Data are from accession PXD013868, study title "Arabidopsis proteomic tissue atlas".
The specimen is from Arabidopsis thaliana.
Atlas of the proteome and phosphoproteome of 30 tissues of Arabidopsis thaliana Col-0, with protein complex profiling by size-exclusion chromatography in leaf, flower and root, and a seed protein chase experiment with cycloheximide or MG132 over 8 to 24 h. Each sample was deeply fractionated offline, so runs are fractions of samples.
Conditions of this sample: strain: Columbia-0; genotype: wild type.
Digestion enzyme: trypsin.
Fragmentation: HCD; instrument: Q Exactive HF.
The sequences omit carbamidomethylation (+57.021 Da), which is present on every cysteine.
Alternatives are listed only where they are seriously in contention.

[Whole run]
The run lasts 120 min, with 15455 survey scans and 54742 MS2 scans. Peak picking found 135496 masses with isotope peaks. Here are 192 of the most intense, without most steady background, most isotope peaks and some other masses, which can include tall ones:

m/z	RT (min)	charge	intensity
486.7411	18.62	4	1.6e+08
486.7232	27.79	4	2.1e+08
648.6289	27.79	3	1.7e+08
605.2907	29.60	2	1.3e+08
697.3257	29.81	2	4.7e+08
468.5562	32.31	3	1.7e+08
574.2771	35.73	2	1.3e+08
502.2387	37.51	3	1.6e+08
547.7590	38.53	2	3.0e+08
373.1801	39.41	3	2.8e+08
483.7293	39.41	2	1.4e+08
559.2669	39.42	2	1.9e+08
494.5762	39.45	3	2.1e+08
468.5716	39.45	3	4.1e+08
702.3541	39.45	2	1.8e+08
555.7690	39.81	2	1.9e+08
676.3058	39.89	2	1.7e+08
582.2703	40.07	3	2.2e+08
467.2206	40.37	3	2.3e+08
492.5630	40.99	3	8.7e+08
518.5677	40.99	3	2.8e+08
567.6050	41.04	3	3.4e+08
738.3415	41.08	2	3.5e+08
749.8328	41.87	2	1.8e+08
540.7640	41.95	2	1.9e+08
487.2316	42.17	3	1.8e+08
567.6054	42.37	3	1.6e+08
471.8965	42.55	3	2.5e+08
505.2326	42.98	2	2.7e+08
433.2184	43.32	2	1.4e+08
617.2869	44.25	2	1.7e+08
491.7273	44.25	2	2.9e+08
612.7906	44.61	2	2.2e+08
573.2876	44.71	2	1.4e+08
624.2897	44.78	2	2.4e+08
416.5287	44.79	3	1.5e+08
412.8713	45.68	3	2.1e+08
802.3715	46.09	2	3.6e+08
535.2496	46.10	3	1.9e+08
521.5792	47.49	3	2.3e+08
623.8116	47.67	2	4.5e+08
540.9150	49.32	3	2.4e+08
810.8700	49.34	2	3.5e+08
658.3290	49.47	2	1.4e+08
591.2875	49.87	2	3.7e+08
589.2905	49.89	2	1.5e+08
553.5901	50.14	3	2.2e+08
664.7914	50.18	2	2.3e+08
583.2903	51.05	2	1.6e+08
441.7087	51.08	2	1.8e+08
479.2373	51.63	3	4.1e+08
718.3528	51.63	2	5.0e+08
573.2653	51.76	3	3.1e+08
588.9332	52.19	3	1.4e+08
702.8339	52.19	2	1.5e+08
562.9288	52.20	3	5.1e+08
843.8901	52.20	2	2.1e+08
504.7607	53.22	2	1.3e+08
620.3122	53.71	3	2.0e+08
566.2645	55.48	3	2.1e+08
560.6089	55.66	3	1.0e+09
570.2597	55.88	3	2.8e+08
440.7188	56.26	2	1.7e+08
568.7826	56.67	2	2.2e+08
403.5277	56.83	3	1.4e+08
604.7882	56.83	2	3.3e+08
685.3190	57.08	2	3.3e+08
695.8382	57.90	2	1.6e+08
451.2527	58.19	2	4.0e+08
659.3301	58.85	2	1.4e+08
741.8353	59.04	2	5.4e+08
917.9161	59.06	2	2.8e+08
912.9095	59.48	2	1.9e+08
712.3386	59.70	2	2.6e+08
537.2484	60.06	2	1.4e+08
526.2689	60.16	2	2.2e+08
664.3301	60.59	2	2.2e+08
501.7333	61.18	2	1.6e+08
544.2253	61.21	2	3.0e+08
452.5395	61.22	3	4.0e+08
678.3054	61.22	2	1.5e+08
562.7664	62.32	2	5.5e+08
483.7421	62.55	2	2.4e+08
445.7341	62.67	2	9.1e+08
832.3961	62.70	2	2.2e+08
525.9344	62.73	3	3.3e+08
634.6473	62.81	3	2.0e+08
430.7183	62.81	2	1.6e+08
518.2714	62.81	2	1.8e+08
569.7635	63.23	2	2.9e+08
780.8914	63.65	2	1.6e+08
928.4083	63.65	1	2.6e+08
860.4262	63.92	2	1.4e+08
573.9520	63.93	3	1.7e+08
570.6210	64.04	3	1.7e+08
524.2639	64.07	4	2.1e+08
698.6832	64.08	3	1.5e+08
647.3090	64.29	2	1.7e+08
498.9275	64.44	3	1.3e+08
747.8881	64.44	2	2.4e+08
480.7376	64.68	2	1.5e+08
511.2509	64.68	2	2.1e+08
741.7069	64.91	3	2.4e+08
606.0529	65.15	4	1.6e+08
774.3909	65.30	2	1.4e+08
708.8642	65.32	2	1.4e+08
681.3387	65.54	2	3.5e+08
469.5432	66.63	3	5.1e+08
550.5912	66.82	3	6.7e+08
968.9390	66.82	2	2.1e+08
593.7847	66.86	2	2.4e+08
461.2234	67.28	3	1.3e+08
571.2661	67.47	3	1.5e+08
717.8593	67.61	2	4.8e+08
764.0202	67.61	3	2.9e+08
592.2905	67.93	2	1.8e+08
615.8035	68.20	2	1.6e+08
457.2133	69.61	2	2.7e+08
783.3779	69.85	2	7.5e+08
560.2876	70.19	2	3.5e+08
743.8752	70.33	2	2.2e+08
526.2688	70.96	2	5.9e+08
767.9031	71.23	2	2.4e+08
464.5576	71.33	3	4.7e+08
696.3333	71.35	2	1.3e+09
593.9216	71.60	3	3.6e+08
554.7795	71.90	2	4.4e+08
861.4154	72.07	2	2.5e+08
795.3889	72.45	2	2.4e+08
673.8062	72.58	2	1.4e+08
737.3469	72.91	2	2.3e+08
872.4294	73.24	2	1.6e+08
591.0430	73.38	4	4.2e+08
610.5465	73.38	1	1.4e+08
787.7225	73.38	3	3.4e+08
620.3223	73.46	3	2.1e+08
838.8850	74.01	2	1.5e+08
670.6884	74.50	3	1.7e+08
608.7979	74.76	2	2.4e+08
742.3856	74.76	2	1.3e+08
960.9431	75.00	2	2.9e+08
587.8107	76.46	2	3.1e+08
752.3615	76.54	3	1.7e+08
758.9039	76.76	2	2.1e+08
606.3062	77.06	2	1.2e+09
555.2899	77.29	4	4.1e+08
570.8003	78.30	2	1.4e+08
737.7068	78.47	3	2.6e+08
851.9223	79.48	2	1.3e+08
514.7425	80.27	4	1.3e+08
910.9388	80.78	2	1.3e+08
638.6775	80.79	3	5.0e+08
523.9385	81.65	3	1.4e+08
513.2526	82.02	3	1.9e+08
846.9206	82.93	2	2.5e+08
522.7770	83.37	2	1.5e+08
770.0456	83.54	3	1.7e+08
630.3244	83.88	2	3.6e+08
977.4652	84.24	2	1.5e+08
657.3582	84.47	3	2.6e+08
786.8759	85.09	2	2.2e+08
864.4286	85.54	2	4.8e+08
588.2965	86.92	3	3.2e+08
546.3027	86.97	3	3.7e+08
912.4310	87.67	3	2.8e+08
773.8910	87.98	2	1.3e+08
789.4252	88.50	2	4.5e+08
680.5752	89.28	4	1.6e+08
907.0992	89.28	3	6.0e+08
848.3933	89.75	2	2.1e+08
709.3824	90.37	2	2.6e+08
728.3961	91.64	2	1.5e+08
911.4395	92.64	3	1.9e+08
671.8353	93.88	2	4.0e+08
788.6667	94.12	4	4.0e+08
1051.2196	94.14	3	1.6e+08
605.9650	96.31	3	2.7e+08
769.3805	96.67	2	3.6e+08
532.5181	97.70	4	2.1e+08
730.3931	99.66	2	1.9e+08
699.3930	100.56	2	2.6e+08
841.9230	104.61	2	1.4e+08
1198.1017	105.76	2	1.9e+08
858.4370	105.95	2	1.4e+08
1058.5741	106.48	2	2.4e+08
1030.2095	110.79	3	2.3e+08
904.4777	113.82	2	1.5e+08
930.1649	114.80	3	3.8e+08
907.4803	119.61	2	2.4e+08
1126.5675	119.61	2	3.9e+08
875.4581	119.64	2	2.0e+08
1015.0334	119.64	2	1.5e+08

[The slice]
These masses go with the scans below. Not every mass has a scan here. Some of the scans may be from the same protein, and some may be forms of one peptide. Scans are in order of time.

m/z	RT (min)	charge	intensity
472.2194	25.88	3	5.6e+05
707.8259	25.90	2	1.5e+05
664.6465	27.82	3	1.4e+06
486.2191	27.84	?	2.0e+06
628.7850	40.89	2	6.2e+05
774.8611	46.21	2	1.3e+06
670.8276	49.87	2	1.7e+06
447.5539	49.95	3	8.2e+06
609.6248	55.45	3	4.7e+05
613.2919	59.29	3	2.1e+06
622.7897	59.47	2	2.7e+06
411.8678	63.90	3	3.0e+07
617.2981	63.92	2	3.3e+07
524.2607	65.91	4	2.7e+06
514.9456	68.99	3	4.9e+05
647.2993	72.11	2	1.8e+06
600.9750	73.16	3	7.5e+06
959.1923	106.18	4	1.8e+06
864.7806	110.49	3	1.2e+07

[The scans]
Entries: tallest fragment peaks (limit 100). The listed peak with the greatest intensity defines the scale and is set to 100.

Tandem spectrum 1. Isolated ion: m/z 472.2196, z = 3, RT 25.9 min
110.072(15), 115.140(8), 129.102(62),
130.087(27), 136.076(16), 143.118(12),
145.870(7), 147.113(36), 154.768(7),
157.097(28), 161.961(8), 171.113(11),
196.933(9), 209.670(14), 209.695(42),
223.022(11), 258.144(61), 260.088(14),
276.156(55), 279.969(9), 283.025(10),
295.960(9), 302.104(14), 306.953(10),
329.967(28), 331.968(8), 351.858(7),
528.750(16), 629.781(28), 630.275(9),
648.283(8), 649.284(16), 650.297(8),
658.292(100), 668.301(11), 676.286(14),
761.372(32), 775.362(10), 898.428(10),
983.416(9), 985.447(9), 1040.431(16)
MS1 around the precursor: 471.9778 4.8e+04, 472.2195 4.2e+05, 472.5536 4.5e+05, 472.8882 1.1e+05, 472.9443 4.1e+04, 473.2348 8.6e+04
Proposed peptide: VGSDASHLEQDEK - 0.99
Protein: ASI1-immunoprecipitated protein 3 (AIPP3, Q8RXT5)
Fragment ions: 110.072 immonium H; 129.102 a2; 130.087 y1-NH3; 147.113 y1; 157.097 b2; 258.144 y2-H2O; 260.088 internal-GSD; 276.156 y2; 528.750 y9(2+); 629.781 y11(2+); 630.275 y5-H2O; 648.283 y5; 649.284 y12-H2O(2+); 658.292 y12(2+); 761.372 y6; 898.428 y7; 985.447 y8

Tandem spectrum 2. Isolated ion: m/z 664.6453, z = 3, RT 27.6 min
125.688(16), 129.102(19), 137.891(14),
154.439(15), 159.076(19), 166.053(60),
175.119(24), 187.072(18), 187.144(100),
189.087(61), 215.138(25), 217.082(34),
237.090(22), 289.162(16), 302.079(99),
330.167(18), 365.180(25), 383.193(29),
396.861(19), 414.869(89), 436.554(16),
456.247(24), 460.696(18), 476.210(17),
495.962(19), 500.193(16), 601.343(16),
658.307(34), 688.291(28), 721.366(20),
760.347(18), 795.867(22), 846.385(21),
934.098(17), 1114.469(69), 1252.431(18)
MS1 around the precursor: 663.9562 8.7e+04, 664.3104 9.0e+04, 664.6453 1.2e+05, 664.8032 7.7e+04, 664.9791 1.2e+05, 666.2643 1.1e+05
Proposed peptide: EGLTADETTKKEPDDADR with an M+1 precursor - 0.90
Protein: ASI1-immunoprecipitated protein 3 (AIPP3, Q8RXT5)
Fragment ions: 159.076 a2; 175.119 y1; 187.072 b2; 383.193 b4-H2O; 476.210 y4; 658.307 prec-H2O(3+); 688.291 y6; 760.347 y13(2+); 795.867 y14(2+); 846.385 y15(2+)

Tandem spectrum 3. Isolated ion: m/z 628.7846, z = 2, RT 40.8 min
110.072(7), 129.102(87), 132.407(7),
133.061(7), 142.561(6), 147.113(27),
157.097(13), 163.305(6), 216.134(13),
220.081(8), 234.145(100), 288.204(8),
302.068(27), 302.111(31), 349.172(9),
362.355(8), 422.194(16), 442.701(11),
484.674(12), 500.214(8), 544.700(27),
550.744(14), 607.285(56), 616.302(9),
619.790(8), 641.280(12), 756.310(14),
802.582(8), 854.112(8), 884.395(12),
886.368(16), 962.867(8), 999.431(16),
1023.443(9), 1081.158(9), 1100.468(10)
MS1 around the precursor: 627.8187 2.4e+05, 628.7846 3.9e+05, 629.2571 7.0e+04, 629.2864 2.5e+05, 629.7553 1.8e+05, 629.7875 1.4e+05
Proposed peptide: [+43.0058]-LTDKDYEDSK - 0.90
Protein: ASI1-immunoprecipitated protein 3 (AIPP3, Q8RXT5)
Fragment ions: 129.102 a1; 147.113 y1; 157.097 b1; 216.134 y2-H2O; 234.145 y2; 349.172 y3; 442.701 y7(2+); 500.214 y8(2+); 550.744 y9(2+); 616.302 b5; 619.790 prec-H2O(2+); 641.280 y5; 756.310 y6; 884.395 y7; 999.431 y8; 1023.443 b8; 1100.468 y9

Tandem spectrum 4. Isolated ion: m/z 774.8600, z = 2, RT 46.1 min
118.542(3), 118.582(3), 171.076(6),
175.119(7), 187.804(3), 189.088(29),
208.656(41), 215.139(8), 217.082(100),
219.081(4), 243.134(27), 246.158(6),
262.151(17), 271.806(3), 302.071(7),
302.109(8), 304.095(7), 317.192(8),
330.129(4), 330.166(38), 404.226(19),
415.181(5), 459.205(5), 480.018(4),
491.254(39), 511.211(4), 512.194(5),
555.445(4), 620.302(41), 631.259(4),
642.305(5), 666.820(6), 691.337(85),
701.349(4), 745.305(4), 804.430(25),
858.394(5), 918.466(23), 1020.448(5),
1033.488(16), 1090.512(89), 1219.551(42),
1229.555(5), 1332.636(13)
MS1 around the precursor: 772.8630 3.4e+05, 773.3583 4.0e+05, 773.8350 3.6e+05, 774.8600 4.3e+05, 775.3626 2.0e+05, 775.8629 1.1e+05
Proposed peptide: SELEGDNLAESSAAR - 0.99
Protein: RING/U-box superfamily protein (At5g04460, F4JWA1)
Fragment ions: 175.119 y1; 189.088 a2; 215.139 internal-EL-CO; 217.082 b2; 243.134 internal-EL; 246.158 y2; 317.192 y3; 330.166 b3; 404.226 y4; 415.181 internal-LEGD; 459.205 b4; 491.254 y5; 620.302 y6; 631.259 b6; 666.820 y13(2+); 691.337 y7; 745.305 b7; 804.430 y8; 858.394 b8; 918.466 y9; 1033.488 y10; 1090.512 y11; 1219.551 y12; 1332.636 y13

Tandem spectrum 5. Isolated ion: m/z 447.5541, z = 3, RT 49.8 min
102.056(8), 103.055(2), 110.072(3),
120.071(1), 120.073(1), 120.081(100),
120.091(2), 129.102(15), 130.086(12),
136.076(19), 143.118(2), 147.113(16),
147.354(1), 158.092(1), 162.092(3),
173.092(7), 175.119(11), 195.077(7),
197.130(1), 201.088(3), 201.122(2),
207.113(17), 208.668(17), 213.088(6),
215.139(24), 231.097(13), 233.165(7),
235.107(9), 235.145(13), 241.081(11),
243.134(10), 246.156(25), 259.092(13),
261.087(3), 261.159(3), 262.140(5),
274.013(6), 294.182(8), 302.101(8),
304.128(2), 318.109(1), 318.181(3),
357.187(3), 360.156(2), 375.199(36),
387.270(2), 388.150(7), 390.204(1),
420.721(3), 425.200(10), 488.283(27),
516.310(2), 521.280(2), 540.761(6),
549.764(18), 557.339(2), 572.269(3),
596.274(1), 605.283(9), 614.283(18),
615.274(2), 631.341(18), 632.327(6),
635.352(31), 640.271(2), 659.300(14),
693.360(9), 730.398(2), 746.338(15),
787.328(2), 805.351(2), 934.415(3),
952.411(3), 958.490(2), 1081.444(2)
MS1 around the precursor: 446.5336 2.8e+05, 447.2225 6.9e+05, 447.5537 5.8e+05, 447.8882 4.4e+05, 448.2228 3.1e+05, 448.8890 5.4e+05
Proposed peptide: LEEENREFFK - 0.99
Protein: F14P13.15 protein (F14P13.15, Q9SS36)
Fragment ions: 102.056 immonium E; 120.081 immonium F; 129.102 y1-H2O; 130.086 y1-NH3; 147.113 y1; 215.139 a2; 243.134 b2; 294.182 y2; 420.721 y6(2+); 540.761 y8-H2O(2+); 549.764 y8(2+); 605.283 y9-H2O(2+); 614.283 y9(2+)

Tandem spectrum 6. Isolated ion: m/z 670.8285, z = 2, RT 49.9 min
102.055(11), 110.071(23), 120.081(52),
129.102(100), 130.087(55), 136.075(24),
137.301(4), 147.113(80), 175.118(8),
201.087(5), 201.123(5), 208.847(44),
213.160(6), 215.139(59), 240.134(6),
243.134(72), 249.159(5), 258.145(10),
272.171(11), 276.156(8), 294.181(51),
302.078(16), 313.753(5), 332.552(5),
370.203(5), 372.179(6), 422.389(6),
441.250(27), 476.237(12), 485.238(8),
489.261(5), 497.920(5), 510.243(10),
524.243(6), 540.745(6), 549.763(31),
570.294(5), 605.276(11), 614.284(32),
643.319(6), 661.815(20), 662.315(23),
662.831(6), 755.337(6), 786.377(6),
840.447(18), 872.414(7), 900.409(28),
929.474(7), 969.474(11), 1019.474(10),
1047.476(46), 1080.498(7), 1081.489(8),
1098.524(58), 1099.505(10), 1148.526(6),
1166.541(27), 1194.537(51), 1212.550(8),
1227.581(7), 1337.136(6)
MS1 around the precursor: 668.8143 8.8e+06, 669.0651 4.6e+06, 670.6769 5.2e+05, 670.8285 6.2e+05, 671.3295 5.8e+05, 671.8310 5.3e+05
The same neutral mass as scan 5, in a different charge state and at about the same time. Shared peaks include scan 5's b2, y1, y2, y8(2+) and y9(2+).
Proposed peptide: LEEENREFFK - 0.99
Protein: F14P13.15 protein (F14P13.15, Q9SS36)
Fragment ions: 102.055 immonium E; 120.081 immonium F; 129.102 y1-H2O; 130.087 y1-NH3; 147.113 y1; 215.139 a2; 243.134 b2; 294.181 y2; 372.179 b3; 441.250 y3; 476.237 y7-H2O(2+); 485.238 y7(2+); 524.243 b8(2+); 549.763 y8(2+); 570.294 y4; 605.276 y9-H2O(2+); 614.284 y9(2+); 661.815 prec-H2O(2+); 662.315 prec-NH3(2+); 840.447 y6; 872.414 a7; 900.409 b7; 969.474 y7; 1019.474 a8; 1047.476 b8; 1080.498 y8-H2O; 1081.489 y8-NH3; 1098.524 y8; 1166.541 a9; 1194.537 b9; 1227.581 y9

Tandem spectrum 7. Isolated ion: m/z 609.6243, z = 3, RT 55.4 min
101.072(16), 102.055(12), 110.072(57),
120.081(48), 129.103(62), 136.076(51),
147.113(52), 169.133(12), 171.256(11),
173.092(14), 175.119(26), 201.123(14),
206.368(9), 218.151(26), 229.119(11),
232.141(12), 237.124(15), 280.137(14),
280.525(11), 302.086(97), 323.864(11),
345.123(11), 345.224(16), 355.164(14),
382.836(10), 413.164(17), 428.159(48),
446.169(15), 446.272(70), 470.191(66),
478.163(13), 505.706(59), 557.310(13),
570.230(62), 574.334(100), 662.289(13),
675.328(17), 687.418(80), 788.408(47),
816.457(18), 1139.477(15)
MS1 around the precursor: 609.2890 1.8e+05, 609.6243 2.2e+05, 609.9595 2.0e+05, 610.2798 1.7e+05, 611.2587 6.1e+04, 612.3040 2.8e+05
Proposed peptide: GSSHDHGFNAEIQTLGR with an M+1 precursor - 0.99
Protein: Leucine-rich repeat receptor-like serine/threonine-protein kinase BAM1 (BAM1, O49545) (or a close relative)
Fragment ions: 101.072 immonium Q; 102.055 immonium E; 110.072 immonium H; 120.081 immonium F; 175.119 y1; 232.141 y2; 345.224 y3; 413.164 b8(2+); 446.272 y4; 470.191 b9(2+); 505.706 b10(2+); 557.310 y5-NH3; 570.230 b11(2+); 574.334 y5; 687.418 y6; 816.457 y7

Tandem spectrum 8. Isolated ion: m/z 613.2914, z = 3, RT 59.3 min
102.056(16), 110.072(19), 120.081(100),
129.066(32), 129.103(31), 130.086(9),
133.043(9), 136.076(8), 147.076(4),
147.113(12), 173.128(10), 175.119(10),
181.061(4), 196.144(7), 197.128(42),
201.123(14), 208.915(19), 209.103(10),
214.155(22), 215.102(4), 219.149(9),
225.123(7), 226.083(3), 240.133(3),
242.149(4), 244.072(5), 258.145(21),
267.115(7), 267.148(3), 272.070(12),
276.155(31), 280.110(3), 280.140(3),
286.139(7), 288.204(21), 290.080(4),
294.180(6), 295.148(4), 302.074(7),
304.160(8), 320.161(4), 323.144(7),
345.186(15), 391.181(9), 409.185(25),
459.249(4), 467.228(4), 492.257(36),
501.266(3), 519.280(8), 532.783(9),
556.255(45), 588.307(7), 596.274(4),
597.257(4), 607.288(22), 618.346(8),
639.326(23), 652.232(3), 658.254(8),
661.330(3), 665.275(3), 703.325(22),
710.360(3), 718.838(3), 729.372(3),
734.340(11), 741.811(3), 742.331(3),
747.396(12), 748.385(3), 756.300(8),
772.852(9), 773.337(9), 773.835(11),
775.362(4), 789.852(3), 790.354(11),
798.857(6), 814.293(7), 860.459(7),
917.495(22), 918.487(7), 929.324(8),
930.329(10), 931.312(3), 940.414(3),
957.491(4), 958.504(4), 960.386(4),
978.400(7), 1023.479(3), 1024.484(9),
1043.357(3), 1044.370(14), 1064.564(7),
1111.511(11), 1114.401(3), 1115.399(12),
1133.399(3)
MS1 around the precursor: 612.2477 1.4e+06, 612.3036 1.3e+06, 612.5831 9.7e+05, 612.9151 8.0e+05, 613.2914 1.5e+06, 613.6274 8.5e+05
Proposed peptide: QIENECFGLEVKDEK - 0.99
Protein: hypothetical protein (AT9943_LOCUS9893, A0A7G2EF08)
Fragment ions: 102.056 immonium E; 120.081 immonium F; 129.103 y1-H2O; 130.086 y1-NH3; 133.043 immonium C(cam); 147.113 y1; 214.155 a2; 225.123 b2-NH3; 242.149 b2; 258.145 y2-H2O; 276.155 y2; 391.181 y3; 459.249 y8(2+); 467.228 b4-H2O; 501.266 y4-H2O; 519.280 y4; 532.783 y9(2+); 596.274 b5-H2O; 597.257 b5-NH3; 607.288 prec-H2O(3+); 618.346 y5; 729.372 y6-H2O; 734.340 y12(2+); 747.396 y6; 756.300 b6-H2O; 772.852 b13-H2O(2+); 773.337 b13-NH3(2+); 773.835 b13-NH3(2+) 13C; 789.852 y13-H2O(2+); 790.354 y13-NH3(2+); 798.857 y13(2+); 860.459 y7; 917.495 y8; 960.386 b8-H2O; 978.400 b8; 1064.564 y9

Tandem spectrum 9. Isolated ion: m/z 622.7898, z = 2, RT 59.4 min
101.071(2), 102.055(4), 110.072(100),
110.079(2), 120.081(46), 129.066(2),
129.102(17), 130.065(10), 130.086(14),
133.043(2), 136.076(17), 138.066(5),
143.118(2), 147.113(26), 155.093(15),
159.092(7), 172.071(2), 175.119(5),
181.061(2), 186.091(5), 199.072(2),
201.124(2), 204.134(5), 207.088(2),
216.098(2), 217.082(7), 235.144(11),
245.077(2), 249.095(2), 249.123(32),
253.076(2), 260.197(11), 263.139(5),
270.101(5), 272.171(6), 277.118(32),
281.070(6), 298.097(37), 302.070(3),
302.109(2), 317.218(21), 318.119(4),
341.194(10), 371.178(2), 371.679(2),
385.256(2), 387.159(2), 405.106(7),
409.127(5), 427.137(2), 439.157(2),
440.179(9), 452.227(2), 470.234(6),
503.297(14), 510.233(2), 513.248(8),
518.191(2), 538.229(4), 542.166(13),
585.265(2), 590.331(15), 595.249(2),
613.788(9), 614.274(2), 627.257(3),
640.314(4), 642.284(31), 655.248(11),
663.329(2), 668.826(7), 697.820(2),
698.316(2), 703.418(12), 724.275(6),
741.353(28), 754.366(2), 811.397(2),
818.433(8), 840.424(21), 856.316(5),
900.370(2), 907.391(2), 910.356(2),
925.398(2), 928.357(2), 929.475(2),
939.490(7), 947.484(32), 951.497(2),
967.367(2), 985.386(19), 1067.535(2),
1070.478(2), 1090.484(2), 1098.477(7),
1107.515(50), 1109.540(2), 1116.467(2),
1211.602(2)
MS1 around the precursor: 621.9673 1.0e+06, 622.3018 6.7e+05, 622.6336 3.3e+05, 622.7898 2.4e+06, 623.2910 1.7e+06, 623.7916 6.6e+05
Proposed peptide: HCEDISWGLK - 0.99
Protein: Galactoside 2-alpha-L-fucosyltransferase (FUT1, Q9SWH5) (or a close relative)
Fragment ions: 102.055 immonium E; 110.072 immonium H; 129.102 y1-H2O; 130.086 y1-NH3; 133.043 immonium C(cam); 147.113 y1; 159.092 immonium W; 201.124 internal-IS; 217.082 internal-ED-CO; 245.077 internal-ED; 260.197 y2; 270.101 a2; 298.097 b2; 317.218 y3; 405.106 internal-CED; 409.127 b3-H2O; 427.137 b3; 503.297 y4; 518.191 internal-CEDI; 542.166 b4; 590.331 y5; 613.788 prec-H2O(2+); 614.274 prec-NH3(2+); 627.257 a5; 655.248 b5; 703.418 y6; 724.275 b6-H2O; 818.433 y7; 900.370 a7; 910.356 b7-H2O; 928.357 b7; 929.475 y8-H2O; 947.484 y8; 967.367 b8-H2O; 985.386 b8; 1070.478 a9; 1090.484 y9-NH3; 1098.477 b9; 1107.515 y9
Likely also present: FEYVNGSQVVVGDEHGK (3+, m/z 621.96): 204.134 y2; 277.118 b2; 341.194 y3; 440.179 b3; 470.234 y4; 585.265 y5; 642.284 y6; 741.353 y7; 840.424 y8; 925.398 b8; 939.490 y9; 1211.602 y12

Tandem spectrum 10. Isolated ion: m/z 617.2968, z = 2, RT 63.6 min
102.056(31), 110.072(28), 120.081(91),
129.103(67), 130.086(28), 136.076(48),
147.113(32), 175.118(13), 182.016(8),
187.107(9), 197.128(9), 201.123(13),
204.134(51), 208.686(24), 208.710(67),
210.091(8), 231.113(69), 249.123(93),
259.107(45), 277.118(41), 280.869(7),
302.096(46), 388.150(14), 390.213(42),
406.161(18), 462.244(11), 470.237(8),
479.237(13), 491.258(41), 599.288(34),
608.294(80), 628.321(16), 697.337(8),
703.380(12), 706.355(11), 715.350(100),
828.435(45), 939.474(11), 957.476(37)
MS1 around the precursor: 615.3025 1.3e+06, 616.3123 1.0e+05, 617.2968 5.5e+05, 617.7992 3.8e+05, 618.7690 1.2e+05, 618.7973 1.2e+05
Proposed peptide: EFELSHTWGK - 0.99
Protein: Histone deacetylase HDT1 (HDT1, Q9FVE6)
Fragment ions: 102.056 a1; 110.072 immonium H; 120.081 immonium F; 129.103 y1-H2O; 130.086 y1-NH3; 147.113 y1; 187.107 y2-NH3; 201.123 internal-LS; 204.134 y2; 249.123 a2; 259.107 b2-H2O; 277.118 b2; 388.150 b3-H2O; 390.213 y3; 406.161 b3; 470.237 y8-H2O(2+); 479.237 y8(2+); 491.258 y4; 608.294 prec-H2O(2+); 628.321 y5; 697.337 y6-H2O; 715.350 y6; 828.435 y7; 939.474 y8-H2O; 957.476 y8

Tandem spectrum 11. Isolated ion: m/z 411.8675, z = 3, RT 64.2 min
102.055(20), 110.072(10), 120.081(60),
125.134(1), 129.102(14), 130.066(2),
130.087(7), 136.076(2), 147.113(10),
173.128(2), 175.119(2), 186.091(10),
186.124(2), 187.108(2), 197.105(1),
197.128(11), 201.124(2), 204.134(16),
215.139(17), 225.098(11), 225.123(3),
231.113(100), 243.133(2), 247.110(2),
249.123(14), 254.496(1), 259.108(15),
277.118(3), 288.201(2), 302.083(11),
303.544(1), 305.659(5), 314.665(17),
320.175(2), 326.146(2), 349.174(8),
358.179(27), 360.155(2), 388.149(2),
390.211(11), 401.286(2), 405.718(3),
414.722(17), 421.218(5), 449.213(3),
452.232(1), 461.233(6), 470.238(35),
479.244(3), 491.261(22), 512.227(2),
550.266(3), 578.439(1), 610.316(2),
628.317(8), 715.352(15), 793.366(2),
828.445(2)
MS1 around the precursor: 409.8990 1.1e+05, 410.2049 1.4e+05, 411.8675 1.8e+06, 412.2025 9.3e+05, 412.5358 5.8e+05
The same neutral mass as scan 10, in a different charge state. Recurring here: scan 10's y1, y2, y3, y4, y5, y6, y7 and y8(2+).
Proposed peptide: EFELSHTWGK - 0.99
Protein: Histone deacetylase HDT1 (HDT1, Q9FVE6)
Fragment ions: 102.055 a1; 110.072 immonium H; 120.081 immonium F; 129.102 y1-H2O; 130.087 y1-NH3; 147.113 y1; 173.128 internal-LS-CO; 186.124 y2-H2O; 187.108 y2-NH3; 197.105 internal-SH-CO; 201.124 internal-LS; 204.134 y2; 215.139 internal-EL-CO; 225.098 internal-SH; 225.123 internal-EL-H2O; 243.133 internal-EL; 249.123 a2; 259.108 b2-H2O; 277.118 b2; 305.659 y5-H2O(2+); 314.665 y5(2+); 326.146 internal-SHT; 349.174 y6-H2O(2+); 358.179 y6(2+); 388.149 b3-H2O; 390.211 y3; 405.718 y7-H2O(2+); 414.722 y7(2+); 470.238 y8-H2O(2+); 479.244 y8(2+); 491.261 y4; 512.227 internal-SHTW; 610.316 y5-H2O; 628.317 y5; 715.352 y6; 828.445 y7

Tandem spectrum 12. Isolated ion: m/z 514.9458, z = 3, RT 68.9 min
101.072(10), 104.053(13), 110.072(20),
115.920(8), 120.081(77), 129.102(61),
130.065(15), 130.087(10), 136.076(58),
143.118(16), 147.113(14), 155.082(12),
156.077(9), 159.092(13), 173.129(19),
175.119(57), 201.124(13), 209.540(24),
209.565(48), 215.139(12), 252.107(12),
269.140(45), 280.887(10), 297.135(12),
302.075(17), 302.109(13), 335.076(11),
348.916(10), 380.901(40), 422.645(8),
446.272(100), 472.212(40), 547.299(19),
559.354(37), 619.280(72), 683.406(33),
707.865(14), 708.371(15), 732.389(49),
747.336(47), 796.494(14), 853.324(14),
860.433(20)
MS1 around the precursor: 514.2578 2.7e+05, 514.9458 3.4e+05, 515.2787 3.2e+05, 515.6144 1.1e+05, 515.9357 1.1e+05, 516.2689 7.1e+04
Proposed peptide: KPGLSSILQFHCR - 0.99
Protein: Mitochondrial glycoprotein family protein (At2g41600, A0A1P8AZU6)
Fragment ions: 101.072 immonium Q; 110.072 immonium H; 120.081 immonium F; 175.119 y1; 472.212 y3; 619.280 y4; 683.406 b7; 707.865 y12(2+); 708.371 y12(2+) 13C; 747.336 y5; 796.494 b8; 860.433 y6

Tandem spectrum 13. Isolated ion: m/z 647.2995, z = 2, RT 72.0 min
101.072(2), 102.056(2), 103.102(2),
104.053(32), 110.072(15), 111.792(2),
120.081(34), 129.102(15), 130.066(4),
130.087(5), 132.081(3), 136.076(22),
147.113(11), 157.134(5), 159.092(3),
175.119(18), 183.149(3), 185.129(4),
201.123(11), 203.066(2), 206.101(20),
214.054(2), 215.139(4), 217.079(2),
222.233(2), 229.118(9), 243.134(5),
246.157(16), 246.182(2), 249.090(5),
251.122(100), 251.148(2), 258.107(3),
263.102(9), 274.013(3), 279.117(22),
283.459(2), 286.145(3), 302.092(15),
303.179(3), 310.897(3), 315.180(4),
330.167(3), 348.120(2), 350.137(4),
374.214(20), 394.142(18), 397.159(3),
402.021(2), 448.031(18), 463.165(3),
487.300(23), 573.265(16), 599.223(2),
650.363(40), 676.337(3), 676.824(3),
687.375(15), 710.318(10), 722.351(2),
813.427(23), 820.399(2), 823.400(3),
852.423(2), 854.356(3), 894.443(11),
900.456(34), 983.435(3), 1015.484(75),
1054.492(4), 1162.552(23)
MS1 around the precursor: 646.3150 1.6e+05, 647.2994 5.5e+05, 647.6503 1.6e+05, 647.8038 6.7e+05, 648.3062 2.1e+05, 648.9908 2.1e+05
Proposed peptide: MFDSYYLAQR - 0.99
Protein: Protein cereblon (AT9943_LOCUS7688, A0A7G2EBT3)
Fragment ions: 101.072 immonium Q; 104.053 immonium M; 120.081 immonium F; 136.076 immonium Y; 157.134 internal-LA-CO; 175.119 y1; 185.129 internal-LA; 203.066 internal-DS; 251.122 a2; 263.102 internal-FD; 279.117 b2; 303.179 y2; 350.137 internal-FDS; 374.214 y3; 394.142 b3; 463.165 b4-H2O; 487.300 y4; 573.265 y9-NH3(2+); 650.363 y5; 813.427 y6; 900.456 y7; 1015.484 y8; 1162.552 y9

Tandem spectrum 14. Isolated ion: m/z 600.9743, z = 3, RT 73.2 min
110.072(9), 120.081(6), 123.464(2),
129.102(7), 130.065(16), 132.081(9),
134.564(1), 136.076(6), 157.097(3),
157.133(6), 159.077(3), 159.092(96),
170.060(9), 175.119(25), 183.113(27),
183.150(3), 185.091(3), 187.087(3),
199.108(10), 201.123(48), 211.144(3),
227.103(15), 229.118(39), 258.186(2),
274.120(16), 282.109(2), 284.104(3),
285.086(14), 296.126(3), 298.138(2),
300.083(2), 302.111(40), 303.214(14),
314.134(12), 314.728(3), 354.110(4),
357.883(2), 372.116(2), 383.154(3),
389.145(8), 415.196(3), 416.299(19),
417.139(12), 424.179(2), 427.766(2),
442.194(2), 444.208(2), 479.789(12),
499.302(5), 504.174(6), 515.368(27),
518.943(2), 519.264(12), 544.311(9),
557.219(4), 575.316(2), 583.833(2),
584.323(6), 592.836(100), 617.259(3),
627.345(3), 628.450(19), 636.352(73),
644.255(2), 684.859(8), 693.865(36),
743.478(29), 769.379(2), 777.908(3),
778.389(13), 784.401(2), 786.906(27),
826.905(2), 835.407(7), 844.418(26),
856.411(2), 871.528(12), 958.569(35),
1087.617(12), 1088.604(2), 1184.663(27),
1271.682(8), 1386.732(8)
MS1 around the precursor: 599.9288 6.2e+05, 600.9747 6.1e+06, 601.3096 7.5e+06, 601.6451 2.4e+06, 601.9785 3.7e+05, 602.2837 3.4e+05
Proposed peptide: LDWDSPESQDIVLKR - 0.99
Protein: Mitochondrial glycoprotein family protein (At2g41600, A0A1P8AZU6)
Fragment ions: 157.097 internal-SP-CO; 159.092 immonium W; 175.119 y1; 185.091 internal-SP; 199.108 internal-PE-CO; 201.123 a2; 227.103 internal-PE; 229.118 b2; 258.186 y4(2+); 274.120 internal-DW-CO; 296.126 internal-SPE-H2O; 302.111 internal-DW; 303.214 y2; 314.134 internal-SPE; 314.728 y5(2+); 389.145 internal-WDS; 415.196 b3; 416.299 y3; 417.139 internal-DWD; 442.194 internal-PESQ; 444.208 internal-SQDI; 479.789 y8(2+); 504.174 internal-DWDS; 515.368 y4; 544.311 y9(2+); 557.219 internal-PESQD; 583.833 y10-H2O(2+); 584.323 y10-NH3(2+); 592.836 y10(2+); 617.259 b5; 627.345 y11-H2O(2+); 628.450 y5; 636.352 y11(2+); 684.859 y12-H2O(2+); 693.865 y12(2+); 743.478 y6; 778.389 y13-NH3(2+); 786.906 y13(2+); 835.407 y14-H2O(2+); 844.418 y14(2+); 871.528 y7; 958.569 y8; 1087.617 y9; 1184.663 y10; 1386.732 y12

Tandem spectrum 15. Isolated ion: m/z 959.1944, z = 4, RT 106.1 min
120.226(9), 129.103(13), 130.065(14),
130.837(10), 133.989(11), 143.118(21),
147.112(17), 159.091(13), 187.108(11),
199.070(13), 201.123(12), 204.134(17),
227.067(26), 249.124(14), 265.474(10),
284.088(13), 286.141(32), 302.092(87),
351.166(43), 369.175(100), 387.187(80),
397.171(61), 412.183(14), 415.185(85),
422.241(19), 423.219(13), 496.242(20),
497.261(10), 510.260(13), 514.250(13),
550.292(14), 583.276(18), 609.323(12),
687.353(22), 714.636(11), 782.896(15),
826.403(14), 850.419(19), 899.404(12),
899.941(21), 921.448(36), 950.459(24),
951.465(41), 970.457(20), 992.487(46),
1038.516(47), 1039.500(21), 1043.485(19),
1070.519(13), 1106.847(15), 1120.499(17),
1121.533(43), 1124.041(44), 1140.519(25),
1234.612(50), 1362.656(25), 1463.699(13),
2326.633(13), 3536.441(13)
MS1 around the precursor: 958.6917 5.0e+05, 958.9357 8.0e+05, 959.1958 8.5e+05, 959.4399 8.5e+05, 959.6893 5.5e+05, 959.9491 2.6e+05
Proposed peptide: EDGIVSPVKDQGGCGSCWTFSTTGALEAAYHQAFGK with an M+2 precursor - 0.98
Protein: Thiol protease aleurain (ALEU, Q8H166)
Fragment ions: 129.103 y1-H2O; 147.112 y1; 159.091 immonium W; 187.108 y2-NH3; 204.134 y2; 227.067 b2-H2O; 249.124 internal-TF; 284.088 b3-H2O; 302.092 b3; 387.187 a4; 397.171 b4-H2O; 415.185 b4; 422.241 y4; 496.242 b5-H2O; 514.250 b5; 550.292 y5; 583.276 b6-H2O; 687.353 y6; 782.896 y15(2+); 826.403 y16(2+); 850.419 y7; 899.941 y17(2+); 921.448 y8; 950.459 y18(2+); 992.487 y9; 1043.485 y19(2+); 1106.847 y31(3+); 1121.533 y10; 1234.612 y11; 1362.656 y13; 1463.699 y14

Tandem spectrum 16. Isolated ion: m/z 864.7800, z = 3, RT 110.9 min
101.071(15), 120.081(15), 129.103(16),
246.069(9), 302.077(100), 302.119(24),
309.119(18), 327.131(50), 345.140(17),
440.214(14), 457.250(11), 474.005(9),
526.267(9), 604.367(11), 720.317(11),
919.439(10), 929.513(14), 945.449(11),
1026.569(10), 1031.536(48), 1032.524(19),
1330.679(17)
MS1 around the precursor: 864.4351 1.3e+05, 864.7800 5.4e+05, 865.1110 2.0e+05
Proposed peptide: ESQLFEPFGILGLEPGASDSEIKK with an M+1 precursor - 0.60 / anything else - 0.40
Protein: DnaJ protein ERDJ2B (ERDJ2B, F4JIN3), if the peptide is right
Fragment ions: 101.071 immonium Q; 120.081 immonium F; 129.103 y1-H2O; 327.131 b3-H2O; 345.140 b3; 440.214 b4-H2O; 604.367 y5; 1031.536 y10; 1330.679 y13

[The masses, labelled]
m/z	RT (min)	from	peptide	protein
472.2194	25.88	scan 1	VGSDASHLEQDEK	AIPP3
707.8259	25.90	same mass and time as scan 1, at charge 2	VGSDASHLEQDEK	AIPP3
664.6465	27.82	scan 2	EGLTADETTKKEPDDADR with an M+1 precursor	AIPP3
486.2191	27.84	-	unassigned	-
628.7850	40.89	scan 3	[+43.0058]-LTDKDYEDSK	AIPP3
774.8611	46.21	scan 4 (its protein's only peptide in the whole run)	SELEGDNLAESSAAR	RING/U-box superfamily protein (F4JWA1) (rests on one peptide)
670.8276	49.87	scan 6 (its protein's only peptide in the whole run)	LEEENREFFK	F14P13.15 (rests on one peptide)
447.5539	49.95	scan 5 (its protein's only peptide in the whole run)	LEEENREFFK	F14P13.15 (rests on one peptide)
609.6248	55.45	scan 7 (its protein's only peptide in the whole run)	GSSHDHGFNAEIQTLGR with an M+1 precursor	BAM1 (or a close relative) (rests on one peptide)
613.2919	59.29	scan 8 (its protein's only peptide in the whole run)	QIENECFGLEVKDEK	hypothetical protein (A0A7G2EF08) (rests on one peptide)
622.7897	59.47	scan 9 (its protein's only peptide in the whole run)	HCEDISWGLK	FUT1 (or a close relative) (rests on one peptide)
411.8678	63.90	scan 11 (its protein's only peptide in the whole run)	EFELSHTWGK	HDT1 (rests on one peptide)
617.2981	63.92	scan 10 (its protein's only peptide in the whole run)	EFELSHTWGK	HDT1 (rests on one peptide)
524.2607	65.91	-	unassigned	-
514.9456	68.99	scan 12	KPGLSSILQFHCR	Mitochondrial glycoprotein family protein (A0A1P8AZU6)
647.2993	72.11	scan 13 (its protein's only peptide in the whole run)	MFDSYYLAQR	Protein cereblon (A0A7G2EBT3) (rests on one peptide)
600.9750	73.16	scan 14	LDWDSPESQDIVLKR	Mitochondrial glycoprotein family protein (A0A1P8AZU6)
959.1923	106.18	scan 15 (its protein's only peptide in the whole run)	EDGIVSPVKDQGGCGSCWTFSTTGALEAAYHQAFGK with an M+2 precursor	ALEU (rests on one peptide)
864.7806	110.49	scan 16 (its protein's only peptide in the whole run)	ESQLFEPFGILGLEPGASDSEIKK with an M+1 precursor (uncertain)	ERDJ2B, if the peptide is right (rests on one peptide)

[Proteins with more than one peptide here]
- Scans 1, 2 and 3: 3 peptides of ASI1-immunoprecipitated protein 3 (AIPP3, Q8RXT5). These scans cover residues 247-256, 374-386 and 467-484 of its 587 residues.
- Scans 12 and 14: 2 peptides of Mitochondrial glycoprotein family protein (At2g41600, A0A1P8AZU6). These scans cover residues 73-87 and 126-138 of its 230 residues.